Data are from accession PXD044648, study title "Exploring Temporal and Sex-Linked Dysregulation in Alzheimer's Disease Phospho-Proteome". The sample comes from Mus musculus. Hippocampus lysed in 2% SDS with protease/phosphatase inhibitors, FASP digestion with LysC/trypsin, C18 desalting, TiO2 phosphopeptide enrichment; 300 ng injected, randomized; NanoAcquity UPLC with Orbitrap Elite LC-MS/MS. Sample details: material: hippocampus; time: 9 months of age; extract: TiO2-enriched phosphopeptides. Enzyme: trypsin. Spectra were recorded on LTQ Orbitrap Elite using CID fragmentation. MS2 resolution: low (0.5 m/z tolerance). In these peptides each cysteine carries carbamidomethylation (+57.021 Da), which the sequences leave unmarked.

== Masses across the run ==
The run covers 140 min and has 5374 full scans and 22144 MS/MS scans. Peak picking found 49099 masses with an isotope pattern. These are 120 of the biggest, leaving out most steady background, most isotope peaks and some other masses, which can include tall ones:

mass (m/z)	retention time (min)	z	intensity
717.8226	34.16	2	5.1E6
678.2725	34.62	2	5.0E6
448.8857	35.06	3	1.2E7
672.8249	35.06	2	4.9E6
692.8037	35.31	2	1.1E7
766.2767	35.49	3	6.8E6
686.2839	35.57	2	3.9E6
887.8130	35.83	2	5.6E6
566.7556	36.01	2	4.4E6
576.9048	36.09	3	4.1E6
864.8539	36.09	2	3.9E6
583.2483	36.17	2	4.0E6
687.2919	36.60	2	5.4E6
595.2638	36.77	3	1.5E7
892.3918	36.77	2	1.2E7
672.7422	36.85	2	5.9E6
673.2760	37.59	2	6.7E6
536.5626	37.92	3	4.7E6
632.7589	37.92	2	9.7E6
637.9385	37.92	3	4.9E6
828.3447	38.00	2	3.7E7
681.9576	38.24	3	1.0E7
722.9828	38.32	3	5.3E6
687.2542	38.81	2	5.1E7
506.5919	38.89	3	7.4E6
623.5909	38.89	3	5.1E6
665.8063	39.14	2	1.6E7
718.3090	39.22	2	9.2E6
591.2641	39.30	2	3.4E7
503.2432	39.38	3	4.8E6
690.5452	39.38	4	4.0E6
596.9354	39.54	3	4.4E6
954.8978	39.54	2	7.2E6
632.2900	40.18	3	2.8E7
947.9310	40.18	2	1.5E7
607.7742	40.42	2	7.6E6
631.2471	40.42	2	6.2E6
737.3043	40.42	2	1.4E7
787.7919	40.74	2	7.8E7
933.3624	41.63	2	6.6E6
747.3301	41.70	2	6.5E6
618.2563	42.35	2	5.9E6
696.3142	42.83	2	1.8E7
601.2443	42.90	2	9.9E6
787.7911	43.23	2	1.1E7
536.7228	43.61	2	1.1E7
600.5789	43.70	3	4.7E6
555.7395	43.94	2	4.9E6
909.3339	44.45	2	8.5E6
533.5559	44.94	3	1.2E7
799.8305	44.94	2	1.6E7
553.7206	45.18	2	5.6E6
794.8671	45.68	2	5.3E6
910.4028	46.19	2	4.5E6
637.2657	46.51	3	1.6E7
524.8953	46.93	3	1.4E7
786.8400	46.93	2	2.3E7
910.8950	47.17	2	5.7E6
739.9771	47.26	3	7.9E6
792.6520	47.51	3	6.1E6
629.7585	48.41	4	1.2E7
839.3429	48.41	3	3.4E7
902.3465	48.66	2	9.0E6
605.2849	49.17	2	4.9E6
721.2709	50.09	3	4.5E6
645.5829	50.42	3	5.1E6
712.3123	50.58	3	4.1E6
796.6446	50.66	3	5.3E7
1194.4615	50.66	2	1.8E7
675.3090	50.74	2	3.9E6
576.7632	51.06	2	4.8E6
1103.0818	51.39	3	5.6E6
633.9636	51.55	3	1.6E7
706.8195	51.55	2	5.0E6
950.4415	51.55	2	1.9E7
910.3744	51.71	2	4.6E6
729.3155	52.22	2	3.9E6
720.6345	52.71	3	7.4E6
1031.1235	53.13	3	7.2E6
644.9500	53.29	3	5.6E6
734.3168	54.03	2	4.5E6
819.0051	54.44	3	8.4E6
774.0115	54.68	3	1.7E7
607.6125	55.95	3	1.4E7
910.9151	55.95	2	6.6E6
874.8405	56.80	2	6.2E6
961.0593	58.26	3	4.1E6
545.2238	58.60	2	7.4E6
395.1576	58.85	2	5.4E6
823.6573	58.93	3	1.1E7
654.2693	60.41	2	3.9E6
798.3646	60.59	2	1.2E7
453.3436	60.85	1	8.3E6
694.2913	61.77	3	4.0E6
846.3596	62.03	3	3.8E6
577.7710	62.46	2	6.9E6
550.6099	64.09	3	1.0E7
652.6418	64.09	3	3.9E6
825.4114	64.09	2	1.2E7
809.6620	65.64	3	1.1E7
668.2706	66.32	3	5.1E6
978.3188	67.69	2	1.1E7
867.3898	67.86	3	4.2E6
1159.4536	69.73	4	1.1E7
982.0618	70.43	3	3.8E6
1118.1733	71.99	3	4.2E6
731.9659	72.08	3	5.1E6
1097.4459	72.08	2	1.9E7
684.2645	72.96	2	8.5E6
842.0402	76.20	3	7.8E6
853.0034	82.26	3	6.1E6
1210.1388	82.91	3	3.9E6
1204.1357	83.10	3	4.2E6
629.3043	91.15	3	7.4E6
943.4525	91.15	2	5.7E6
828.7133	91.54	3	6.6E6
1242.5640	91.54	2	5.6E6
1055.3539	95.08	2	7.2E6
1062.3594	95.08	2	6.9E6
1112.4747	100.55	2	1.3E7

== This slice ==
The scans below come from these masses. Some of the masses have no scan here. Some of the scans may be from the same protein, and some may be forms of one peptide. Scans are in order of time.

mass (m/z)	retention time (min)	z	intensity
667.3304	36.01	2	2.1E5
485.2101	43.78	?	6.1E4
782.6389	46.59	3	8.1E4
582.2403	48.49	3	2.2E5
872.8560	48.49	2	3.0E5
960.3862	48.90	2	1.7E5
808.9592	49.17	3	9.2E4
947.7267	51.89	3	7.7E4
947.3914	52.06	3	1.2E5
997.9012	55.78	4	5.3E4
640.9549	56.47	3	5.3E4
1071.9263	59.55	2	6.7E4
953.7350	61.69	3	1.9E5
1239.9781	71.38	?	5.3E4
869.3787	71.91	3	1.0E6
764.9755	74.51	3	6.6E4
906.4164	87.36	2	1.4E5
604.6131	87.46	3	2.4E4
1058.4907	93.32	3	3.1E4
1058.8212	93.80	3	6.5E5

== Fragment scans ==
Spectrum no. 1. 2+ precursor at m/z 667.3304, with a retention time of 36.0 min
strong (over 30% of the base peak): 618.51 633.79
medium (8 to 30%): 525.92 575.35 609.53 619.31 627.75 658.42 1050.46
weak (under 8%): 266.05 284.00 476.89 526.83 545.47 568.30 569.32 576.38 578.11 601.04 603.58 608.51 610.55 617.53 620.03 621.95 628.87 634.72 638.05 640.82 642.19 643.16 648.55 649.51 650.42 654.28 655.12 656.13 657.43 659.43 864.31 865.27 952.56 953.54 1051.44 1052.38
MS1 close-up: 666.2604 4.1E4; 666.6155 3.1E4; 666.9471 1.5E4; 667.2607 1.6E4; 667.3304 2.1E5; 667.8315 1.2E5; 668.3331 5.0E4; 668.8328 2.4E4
Sequence: SPVPSQQAS(ph)PKK (prob. 0.85); or SPVPS(ph)QQASPKK (prob. 0.15)
Source protein: Protein piccolo (Pclo, Q9QYX7)
Fragment matches for the leading candidate: 284.00 (b3), 476.89 (y9-H3PO4 2+), 525.92 (y9 2+), 575.35 (y10 2+), 578.11 (b6-H2O), 618.51 (prec-H3PO4 2+), 658.42 (prec-H2O 2+), 864.31 (b9-H3PO4), 865.27 (b9-H3PO4 M+1), 952.56 (y9-H3PO4), 1050.46 (y9)

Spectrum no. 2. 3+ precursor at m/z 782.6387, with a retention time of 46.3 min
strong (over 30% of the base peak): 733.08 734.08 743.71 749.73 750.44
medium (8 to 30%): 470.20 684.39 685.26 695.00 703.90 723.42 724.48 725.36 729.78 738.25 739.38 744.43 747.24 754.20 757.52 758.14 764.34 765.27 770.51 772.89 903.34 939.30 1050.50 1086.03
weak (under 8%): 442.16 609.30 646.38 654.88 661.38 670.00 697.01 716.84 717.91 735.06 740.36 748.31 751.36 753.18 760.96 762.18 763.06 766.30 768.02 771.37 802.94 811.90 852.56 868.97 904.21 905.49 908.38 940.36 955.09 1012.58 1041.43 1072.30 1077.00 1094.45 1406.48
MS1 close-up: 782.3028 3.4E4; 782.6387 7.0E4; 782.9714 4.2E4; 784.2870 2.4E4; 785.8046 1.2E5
Sequence: RASYDSVEDS(ph)SESENS(ph)PVAR selected as M+1 (prob. 0.50); or RASYDSVEDSS(ph)ESENS(ph)PVAR selected as M+1 (prob. 0.20); or RAS(ph)YDSVEDSSESENS(ph)PVAR selected as M+1 (prob. 0.15); or RASYDS(ph)VEDSSESENS(ph)PVAR selected as M+1 (prob. 0.10)
Source protein: Protein piccolo (Pclo, Q9QYX7)
Fragment matches for the leading candidate: 442.16 (y4), 470.20 (y8 2+), 609.30 (y5), 654.88 (b12-H3PO4 2+), 695.00 (b12-H2O 2+), 703.90 (b12 2+), 723.42 (y6), 738.25 (b13-H2O 2+), 747.24 (b13 2+), 749.73 (prec-H3PO4 3+), 754.20 (y7-H3PO4), 811.90 (b14 2+), 852.56 (y7), 868.97 (b15 2+), 903.34 (b16-H3PO4 2+), 908.38 (b8), 939.30 (y8), 940.36 (y8 M+1), 1086.03 (b19 2+ or y19-H2O 2+), 1406.48 (b12)

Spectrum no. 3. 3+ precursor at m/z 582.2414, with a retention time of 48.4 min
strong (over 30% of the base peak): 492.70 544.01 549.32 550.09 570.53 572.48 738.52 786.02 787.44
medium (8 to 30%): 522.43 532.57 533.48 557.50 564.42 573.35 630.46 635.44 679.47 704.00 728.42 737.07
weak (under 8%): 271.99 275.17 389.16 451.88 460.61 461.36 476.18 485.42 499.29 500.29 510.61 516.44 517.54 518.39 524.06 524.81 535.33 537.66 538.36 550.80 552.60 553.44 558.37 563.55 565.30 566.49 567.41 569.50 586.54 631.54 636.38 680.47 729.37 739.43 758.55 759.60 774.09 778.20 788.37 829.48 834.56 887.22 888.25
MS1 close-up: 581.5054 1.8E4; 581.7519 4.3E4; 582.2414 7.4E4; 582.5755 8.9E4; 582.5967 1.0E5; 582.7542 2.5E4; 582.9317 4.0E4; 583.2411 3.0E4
Sequence: DGDGDGAGGAPEEMPVDR (prob. 0.90)
Source protein: Retinoic acid receptor RXR-beta (Rxrb, P28704)
Fragment matches: 389.16 (y3), 522.43 (y9 2+), 550.80 (y10 2+), 630.46 (b14 2+), 728.42 (b16 2+ or y6-H2O), 786.02 (b17 2+)

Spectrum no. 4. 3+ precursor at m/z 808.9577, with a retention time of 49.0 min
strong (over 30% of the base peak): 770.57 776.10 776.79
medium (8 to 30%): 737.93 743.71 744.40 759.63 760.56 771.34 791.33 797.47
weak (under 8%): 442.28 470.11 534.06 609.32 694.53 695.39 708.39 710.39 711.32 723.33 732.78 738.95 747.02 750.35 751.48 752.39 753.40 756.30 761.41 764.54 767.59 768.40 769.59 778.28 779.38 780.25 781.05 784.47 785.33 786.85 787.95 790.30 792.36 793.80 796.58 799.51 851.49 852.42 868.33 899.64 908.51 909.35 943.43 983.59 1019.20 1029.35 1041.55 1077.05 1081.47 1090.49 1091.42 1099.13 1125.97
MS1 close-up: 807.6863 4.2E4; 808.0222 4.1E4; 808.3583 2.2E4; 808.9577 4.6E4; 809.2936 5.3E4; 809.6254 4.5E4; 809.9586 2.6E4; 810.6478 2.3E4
Sequence: RASYDSVEDS(ph)S(ph)ESENS(ph)PVAR (prob. 0.65); or RASYDSVEDS(ph)SES(ph)ENS(ph)PVAR (prob. 0.10)
Source protein: Protein piccolo (Pclo, Q9QYX7), if the peptide is right
Fragment matches for the leading candidate: 442.28 (y4), 723.33 (y6), 743.71 (b12 2+), 759.63 (y12 2+), 776.79 (prec-H3PO4 3+), 779.38 (b7), 852.42 (y7), 943.43 (b16-H3PO4 2+), 1077.05 (b19-H3PO4 2+)

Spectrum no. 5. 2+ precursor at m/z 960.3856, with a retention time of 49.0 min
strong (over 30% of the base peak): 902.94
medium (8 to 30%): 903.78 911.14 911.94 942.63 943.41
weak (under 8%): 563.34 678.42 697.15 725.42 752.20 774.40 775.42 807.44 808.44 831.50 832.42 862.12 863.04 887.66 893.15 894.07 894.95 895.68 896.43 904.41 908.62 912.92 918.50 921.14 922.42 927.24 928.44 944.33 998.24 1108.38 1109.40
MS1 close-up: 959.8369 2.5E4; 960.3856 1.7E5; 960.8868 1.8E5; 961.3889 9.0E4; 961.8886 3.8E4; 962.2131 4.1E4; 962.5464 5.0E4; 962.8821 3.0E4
Sequence: QEDSQGS(ph)GEDEDFIRK (prob. 0.70); or QEDS(ph)QGSGEDEDFIRK (prob. 0.20)
Source protein: Protein piccolo (Pclo, Q9QYX7)
Fragment matches for the leading candidate: 774.40 (y13 2+), 807.44 (y6), 808.44 (y6 M+1), 904.41 (y7-H2O), 911.14 (prec-H3PO4 2+), 922.42 (y7), 1108.38 (y9), 1109.40 (y9 M+1)

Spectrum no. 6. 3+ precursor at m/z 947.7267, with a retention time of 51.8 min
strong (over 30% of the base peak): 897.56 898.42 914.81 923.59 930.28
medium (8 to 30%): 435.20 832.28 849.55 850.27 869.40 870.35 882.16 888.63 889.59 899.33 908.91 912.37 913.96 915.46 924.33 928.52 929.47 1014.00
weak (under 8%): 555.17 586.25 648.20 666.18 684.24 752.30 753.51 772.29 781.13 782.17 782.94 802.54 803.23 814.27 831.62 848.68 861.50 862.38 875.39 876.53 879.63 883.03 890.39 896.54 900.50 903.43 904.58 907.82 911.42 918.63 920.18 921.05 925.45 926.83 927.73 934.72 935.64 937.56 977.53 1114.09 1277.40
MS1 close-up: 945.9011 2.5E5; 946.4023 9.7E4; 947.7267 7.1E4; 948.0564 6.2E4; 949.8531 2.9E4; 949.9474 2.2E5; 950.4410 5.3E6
Sequence: DQPDGTSLS(ph)PAQS(ph)PSQSQPPAACTPR selected as M+1 (prob. 0.30); or DQPDGTSLS(ph)PAQSPSQS(ph)QPPAACTPR selected as M+1 (prob. 0.30); or DQPDGTSLS(ph)PAQSPS(ph)QSQPPAACTPR selected as M+1 (prob. 0.05)
Source protein: Myosin phosphatase Rho-interacting protein (Mprip, P97434), if the peptide is right
Fragment matches for the leading candidate: 435.20 (y8 2+), 684.24 (b7-NH3), 772.29 (y7), 814.27 (b8), 869.40 (y8), 870.35 (y8 M+1), 882.16 (y16 2+), 914.81 (prec-H3PO4 3+), 930.28 (y17 2+), 937.56 (b18-H3PO4 2+), 1014.00 (y18 2+), 1114.09 (y20 2+), 1277.40 (b12)

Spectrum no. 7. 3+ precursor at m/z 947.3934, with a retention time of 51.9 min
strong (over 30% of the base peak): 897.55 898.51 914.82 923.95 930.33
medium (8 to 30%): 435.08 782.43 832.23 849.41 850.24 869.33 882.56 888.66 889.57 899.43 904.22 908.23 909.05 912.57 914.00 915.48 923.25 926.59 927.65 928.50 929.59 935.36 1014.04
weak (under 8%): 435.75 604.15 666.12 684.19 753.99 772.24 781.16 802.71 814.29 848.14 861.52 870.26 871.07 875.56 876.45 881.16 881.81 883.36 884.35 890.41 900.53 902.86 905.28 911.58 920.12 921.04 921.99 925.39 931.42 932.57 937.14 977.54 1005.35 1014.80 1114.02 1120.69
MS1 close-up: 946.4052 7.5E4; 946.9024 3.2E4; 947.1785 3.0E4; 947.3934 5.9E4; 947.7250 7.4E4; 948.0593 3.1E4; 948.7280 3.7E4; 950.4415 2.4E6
Sequence: DQPDGTSLS(ph)PAQSPSQS(ph)QPPAACTPR (prob. 0.35); or DQPDGTSLS(ph)PAQS(ph)PSQSQPPAACTPR (prob. 0.35); or DQPDGTSLS(ph)PAQSPS(ph)QSQPPAACTPR (prob. 0.05)
Source protein: Myosin phosphatase Rho-interacting protein (Mprip, P97434), if the peptide is right
Fragment matches for the leading candidate: 604.15 (y5), 772.24 (y7), 782.43 (y14 2+), 814.29 (b8), 869.33 (y8), 870.26 (y8 M+1), 914.82 (prec-H3PO4 3+), 930.33 (y17 2+), 1014.04 (y18 2+), 1114.02 (y20 2+)

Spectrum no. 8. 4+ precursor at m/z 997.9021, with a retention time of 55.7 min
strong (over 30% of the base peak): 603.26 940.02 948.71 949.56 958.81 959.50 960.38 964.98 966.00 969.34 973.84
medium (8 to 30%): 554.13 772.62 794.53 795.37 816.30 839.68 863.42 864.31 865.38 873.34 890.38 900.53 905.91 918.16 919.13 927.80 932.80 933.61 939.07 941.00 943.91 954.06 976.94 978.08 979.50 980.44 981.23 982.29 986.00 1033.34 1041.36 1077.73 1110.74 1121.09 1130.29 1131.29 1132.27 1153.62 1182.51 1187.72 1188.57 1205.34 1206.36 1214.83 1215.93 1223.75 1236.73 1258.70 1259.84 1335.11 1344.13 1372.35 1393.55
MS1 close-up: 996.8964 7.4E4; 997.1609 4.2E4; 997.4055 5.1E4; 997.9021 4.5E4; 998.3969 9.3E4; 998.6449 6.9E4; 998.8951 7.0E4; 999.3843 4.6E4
Sequence: DDQNPHSS(ph)NICNISCDKFLDDDLT(ph)DDIM(ox)CVKK (prob. 0.25); or DDQNPHS(ph)SNICNISCDKFLDDDLT(ph)DDIM(ox)CVKK (prob. 0.25); or DDQNPHSSNICNIS(ph)CDKFLDDDLT(ph)DDIM(ox)CVKK (prob. 0.10)
Source protein: Alpha-lactalbumin (LALBA, P00711, Bos taurus), a common contaminant, if the peptide is right
Fragment matches for the leading candidate: 603.26 (y9 2+), 794.53 (y6), 969.34 (b16 2+), 973.84 (prec-H3PO4 4+), 1188.57 (b10 or y9-NH3)

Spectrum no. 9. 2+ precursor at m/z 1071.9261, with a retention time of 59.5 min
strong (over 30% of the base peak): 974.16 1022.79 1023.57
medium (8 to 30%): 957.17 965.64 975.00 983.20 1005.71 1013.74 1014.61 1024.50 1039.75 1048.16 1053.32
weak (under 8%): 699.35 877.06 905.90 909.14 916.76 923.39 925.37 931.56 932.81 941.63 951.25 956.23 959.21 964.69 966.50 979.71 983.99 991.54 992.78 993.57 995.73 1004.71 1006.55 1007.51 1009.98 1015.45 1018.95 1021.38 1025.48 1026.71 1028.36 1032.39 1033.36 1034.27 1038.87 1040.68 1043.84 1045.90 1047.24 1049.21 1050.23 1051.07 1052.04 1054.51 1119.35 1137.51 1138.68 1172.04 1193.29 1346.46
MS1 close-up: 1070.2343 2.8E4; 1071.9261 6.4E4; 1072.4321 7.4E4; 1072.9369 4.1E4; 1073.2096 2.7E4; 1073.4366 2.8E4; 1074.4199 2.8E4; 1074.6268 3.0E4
Sequence: DQFGSS(ph)HS(ph)LPEVQQHMR (prob. 0.30); or DQFGS(ph)SHS(ph)LPEVQQHMR (prob. 0.30); or DQFGS(ph)S(ph)HSLPEVQQHMR (prob. 0.25)
Source protein: Protein piccolo (Pclo, Q9QYX7)
Fragment matches for the leading candidate: 699.35 (y5), 965.64 (y16-H3PO4 2+), 1014.61 (y16 2+), 1021.38 (b9-H3PO4), 1022.79 (prec-H3PO4 2+), 1119.35 (b9), 1346.46 (b12-H3PO4)

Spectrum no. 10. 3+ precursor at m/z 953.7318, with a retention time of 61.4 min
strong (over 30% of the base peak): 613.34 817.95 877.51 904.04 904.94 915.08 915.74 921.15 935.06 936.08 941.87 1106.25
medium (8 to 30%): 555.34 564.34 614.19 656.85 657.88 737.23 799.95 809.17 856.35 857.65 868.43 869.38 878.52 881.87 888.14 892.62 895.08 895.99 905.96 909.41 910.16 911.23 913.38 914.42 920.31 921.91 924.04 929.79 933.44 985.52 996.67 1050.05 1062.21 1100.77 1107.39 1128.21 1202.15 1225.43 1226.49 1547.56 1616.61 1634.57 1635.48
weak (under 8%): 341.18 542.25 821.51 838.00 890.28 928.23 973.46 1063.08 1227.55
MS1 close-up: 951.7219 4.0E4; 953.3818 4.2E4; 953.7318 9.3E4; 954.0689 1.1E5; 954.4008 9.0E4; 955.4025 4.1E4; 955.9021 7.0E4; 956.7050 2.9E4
Sequence: GGSLGCQTETDPDTQSPPYMGATS(ph)PPK (prob. 0.80); or GGSLGCQTETDPDTQSPPYMGAT(ph)SPPK (prob. 0.10)
Source protein: Protein piccolo (Pclo, Q9QYX7)
Fragment matches for the leading candidate: 341.18 (y3), 564.34 (y11-H3PO4 2+), 613.34 (y11 2+), 656.85 (y12 2+), 737.23 (y7), 817.95 (b16 2+), 868.43 (y8), 869.38 (y8 M+1), 877.51 (y16 2+), 890.28 (b9), 915.08 (b18 2+), 921.15 (prec-H3PO4 3+), 933.44 (y9-H3PO4), 935.06 (y17 2+), 973.46 (b10-H2O), 985.52 (y18 2+), 996.67 (b19 2+), 1050.05 (y19 2+), 1062.21 (b20 2+), 1100.77 (y20 2+), 1106.25 (b11), 1107.39 (b11 M+1), 1128.21 (y10), 1225.43 (y11), 1226.49 (y11 M+1), 1547.56 (b15), 1616.61 (b16-H2O), 1634.57 (b16), 1635.48 (b16 M+1)

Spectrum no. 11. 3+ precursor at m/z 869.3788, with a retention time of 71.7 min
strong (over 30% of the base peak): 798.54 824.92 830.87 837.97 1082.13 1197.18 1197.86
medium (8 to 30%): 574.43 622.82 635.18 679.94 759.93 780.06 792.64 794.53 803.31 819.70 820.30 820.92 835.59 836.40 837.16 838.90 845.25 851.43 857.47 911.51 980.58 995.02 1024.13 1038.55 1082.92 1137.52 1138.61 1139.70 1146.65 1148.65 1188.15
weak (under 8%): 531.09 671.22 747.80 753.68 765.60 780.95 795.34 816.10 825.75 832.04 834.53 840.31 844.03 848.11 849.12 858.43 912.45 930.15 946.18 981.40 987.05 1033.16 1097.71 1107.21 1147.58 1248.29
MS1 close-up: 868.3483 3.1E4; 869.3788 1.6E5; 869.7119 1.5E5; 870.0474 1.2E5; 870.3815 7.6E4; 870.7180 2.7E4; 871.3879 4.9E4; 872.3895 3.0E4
Sequence: NVTESSS(ph)FSGGDNPHVLYSPEFR (prob. 0.75); or NVTESS(ph)SFSGGDNPHVLYSPEFR (prob. 0.10); or NVTESSSFS(ph)GGDNPHVLYSPEFR (prob. 0.10)
Source protein: Myelin-associated glycoprotein (Mag, P20917)
Fragment matches for the leading candidate: 574.43 (y9 2+), 622.82 (y10 2+), 635.18 (y5), 679.94 (y11 2+), 794.53 (y14 2+), 798.54 (y6 or y21 3+), 837.97 (y15 2+), 911.51 (y7 or y16 2+), 946.18 (y17-H3PO4 2+), 995.02 (y17 2+), 1033.16 (y19-H3PO4 2+), 1038.55 (y18 2+), 1082.13 (y19 2+), 1097.71 (y20-H3PO4 2+), 1146.65 (y20 2+), 1188.15 (y21-H2O 2+), 1197.18 (y21 2+), 1197.86 (y22-H3PO4 2+), 1248.29 (b12)

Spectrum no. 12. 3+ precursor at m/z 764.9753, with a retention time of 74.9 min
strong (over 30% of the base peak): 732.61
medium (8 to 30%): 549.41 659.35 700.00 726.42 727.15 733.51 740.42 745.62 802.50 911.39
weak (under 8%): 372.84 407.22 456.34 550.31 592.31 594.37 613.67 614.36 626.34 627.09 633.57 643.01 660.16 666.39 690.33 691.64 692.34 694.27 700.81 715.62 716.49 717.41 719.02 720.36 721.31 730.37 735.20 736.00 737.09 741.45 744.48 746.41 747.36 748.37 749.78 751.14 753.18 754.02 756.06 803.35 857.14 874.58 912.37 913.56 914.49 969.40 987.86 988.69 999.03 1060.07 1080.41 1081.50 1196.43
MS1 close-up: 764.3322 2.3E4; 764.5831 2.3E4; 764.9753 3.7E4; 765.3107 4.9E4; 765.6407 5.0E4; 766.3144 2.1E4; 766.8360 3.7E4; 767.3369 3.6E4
Sequence: T(ph)PPSNLS(ph)PIEDAS(ph)PTEELR (prob. 0.55); or TPPS(ph)NLS(ph)PIEDAS(ph)PTEELR (prob. 0.25)
Source protein: Protein piccolo (Pclo, Q9QYX7) (or a close relative), if the peptide is right
Fragment matches for the leading candidate: 549.41 (y9 2+), 592.31 (b6-H3PO4), 690.33 (b6), 726.42 (b13-H3PO4 2+ or y6-H2O), 732.61 (prec-H3PO4 3+), 744.48 (y6), 802.50 (y13 2+), 857.14 (b7), 911.39 (y7), 912.37 (y7 M+1), 969.40 (b9-H3PO4), 1196.43 (b10)

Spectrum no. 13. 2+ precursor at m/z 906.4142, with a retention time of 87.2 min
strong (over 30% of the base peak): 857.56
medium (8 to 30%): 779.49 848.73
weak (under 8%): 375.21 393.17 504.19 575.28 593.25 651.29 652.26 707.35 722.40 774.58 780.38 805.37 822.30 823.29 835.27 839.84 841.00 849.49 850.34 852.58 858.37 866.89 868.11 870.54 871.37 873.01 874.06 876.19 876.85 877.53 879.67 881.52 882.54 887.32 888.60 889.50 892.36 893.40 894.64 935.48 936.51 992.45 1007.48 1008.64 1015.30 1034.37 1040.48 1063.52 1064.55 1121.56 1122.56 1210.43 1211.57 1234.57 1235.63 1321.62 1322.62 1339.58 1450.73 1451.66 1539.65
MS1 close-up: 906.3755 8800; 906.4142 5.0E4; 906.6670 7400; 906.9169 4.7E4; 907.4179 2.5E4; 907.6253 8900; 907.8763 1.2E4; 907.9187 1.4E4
Sequence: S(ph)PPESLNDLGAFESLR (prob. 0.99)
Source protein: Syndetin (Vps50, Q8CI71)
Fragment matches: 375.21 (y3), 393.17 (b4-H3PO4), 593.25 (b6-H3PO4), 651.29 (y5), 652.26 (y5 M+1), 707.35 (b7-H3PO4), 722.40 (y6), 779.49 (y7), 780.38 (y7 M+1), 822.30 (b8-H3PO4), 857.56 (prec-H3PO4 2+), 935.48 (b9-H3PO4), 936.51 (b9-H3PO4 M+1), 992.45 (b10-H3PO4), 1007.48 (y9), 1008.64 (y9 M+1), 1063.52 (b11-H3PO4), 1064.55 (b11-H3PO4 M+1), 1121.56 (y10), 1122.56 (y10 M+1), 1210.43 (b12-H3PO4), 1211.57 (b12-H3PO4 M+1), 1234.57 (y11), 1235.63 (y11 M+1), 1321.62 (y12), 1322.62 (y12 M+1), 1339.58 (b13-H3PO4), 1450.73 (y13), 1451.66 (y13 M+1), 1539.65 (b15-H3PO4)

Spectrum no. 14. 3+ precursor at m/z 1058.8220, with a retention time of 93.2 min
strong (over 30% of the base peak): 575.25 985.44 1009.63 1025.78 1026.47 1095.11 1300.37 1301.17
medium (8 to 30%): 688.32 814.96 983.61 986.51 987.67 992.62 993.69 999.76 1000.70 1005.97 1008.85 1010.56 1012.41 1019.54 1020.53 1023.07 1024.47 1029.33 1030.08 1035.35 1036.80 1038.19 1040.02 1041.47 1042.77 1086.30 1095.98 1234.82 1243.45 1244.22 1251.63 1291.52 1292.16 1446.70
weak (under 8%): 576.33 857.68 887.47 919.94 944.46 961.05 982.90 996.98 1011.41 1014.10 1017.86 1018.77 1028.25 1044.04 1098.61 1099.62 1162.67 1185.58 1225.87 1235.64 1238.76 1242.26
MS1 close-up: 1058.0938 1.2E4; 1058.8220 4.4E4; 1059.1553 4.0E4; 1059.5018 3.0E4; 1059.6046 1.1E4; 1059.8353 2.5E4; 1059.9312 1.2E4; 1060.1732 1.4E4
Sequence: S(ph)PQGLSDTGYSSDGISGSLGEIPSLIPSDEK selected as M+1 (prob. 0.60); or SPQGLS(ph)DTGYSSDGISGSLGEIPSLIPSDEK selected as M+1 (prob. 0.10)
Source protein: Protein piccolo (Pclo, Q9QYX7), if the peptide is right
Fragment matches for the leading candidate: 575.25 (y5), 576.33 (y5 M+1), 688.32 (y6), 814.96 (y16 2+), 985.44 (y9), 986.51 (y9 M+1), 1025.78 (prec-H3PO4 3+), 1086.30 (b10), 1095.11 (b22 2+), 1098.61 (y10), 1162.67 (b12-H3PO4), 1243.45 (b12-NH3 or b25 2+), 1300.37 (b26 2+)

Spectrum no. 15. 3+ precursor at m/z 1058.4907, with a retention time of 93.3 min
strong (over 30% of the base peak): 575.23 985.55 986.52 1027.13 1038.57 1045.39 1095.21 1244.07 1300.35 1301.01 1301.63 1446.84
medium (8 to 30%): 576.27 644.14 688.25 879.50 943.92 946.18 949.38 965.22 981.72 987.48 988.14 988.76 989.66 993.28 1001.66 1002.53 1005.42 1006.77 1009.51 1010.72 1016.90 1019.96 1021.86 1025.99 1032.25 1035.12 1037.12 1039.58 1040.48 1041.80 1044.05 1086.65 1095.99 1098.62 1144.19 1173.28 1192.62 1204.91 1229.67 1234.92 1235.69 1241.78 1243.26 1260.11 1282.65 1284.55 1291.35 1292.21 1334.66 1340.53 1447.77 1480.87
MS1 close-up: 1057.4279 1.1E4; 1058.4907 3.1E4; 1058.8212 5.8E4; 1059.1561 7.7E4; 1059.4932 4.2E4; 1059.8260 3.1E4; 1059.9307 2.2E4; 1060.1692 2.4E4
Sequence: S(ph)PQGLSDTGYSSDGISGSLGEIPSLIPSDEK (prob. 0.65); or SPQGLS(ph)DTGYSSDGISGSLGEIPSLIPSDEK (prob. 0.10)
Source protein: Protein piccolo (Pclo, Q9QYX7), if the peptide is right
Fragment matches for the leading candidate: 575.23 (y5), 576.27 (y5 M+1), 688.25 (y6), 985.55 (y9), 986.52 (y9 M+1), 989.66 (b21-H3PO4 2+), 1025.99 (prec-H3PO4 3+), 1038.57 (b21 2+), 1095.21 (b22 2+), 1098.62 (y10), 1173.28 (b11), 1204.91 (y24 2+), 1284.55 (y12), 1300.35 (b26 2+), 1334.66 (b14-H3PO4)

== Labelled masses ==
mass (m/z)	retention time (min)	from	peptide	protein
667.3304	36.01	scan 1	SPVPSQQAS(ph)PKK (site uncertain)	Pclo
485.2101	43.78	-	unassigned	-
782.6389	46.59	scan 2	RASYDSVEDS(ph)SESENS(ph)PVAR selected as M+1 (site uncertain)	Pclo
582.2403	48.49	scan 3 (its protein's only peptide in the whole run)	DGDGDGAGGAPEEMPVDR	Rxrb (rests on one peptide)
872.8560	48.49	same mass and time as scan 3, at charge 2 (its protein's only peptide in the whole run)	DGDGDGAGGAPEEMPVDR	Rxrb (rests on one peptide)
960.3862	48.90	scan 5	QEDSQGS(ph)GEDEDFIRK (site uncertain)	Pclo
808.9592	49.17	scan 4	RASYDSVEDS(ph)S(ph)ESENS(ph)PVAR (uncertain)	Pclo, if the peptide is right
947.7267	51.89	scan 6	DQPDGTSLS(ph)PAQS(ph)PSQSQPPAACTPR selected as M+1 (only a guess)	Mprip, if the peptide is right
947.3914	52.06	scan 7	DQPDGTSLS(ph)PAQSPSQS(ph)QPPAACTPR (only a guess)	Mprip, if the peptide is right
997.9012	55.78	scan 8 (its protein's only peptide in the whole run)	DDQNPHSS(ph)NICNISCDKFLDDDLT(ph)DDIM(ox)CVKK (only a guess)	LALBA of Bos taurus, a contaminant, if the peptide is right (rests on one peptide)
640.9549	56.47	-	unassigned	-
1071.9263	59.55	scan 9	DQFGSS(ph)HS(ph)LPEVQQHMR (site uncertain)	Pclo
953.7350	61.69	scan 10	GGSLGCQTETDPDTQSPPYMGATS(ph)PPK (site uncertain)	Pclo
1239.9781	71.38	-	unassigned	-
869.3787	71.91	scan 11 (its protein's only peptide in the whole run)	NVTESSS(ph)FSGGDNPHVLYSPEFR (site uncertain)	Mag (rests on one peptide)
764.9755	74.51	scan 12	T(ph)PPSNLS(ph)PIEDAS(ph)PTEELR (uncertain)	Pclo (or a close relative), if the peptide is right
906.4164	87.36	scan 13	S(ph)PPESLNDLGAFESLR	Vps50
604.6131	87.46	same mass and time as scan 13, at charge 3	S(ph)PPESLNDLGAFESLR	Vps50
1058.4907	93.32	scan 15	S(ph)PQGLSDTGYSSDGISGSLGEIPSLIPSDEK (uncertain)	Pclo, if the peptide is right
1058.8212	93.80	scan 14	S(ph)PQGLSDTGYSSDGISGSLGEIPSLIPSDEK selected as M+1 (uncertain)	Pclo, if the peptide is right

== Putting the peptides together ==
- Scans 1, 2, 5, 9 and 10: 5 peptides of Protein piccolo (Pclo, Q9QYX7). These scans cover residues 617-628, 1442-1461, 1478-1493, 3491-3517 and 4318-4334 of its 5068 residues. Scans 4, 12, 14 and 15 may belong here too.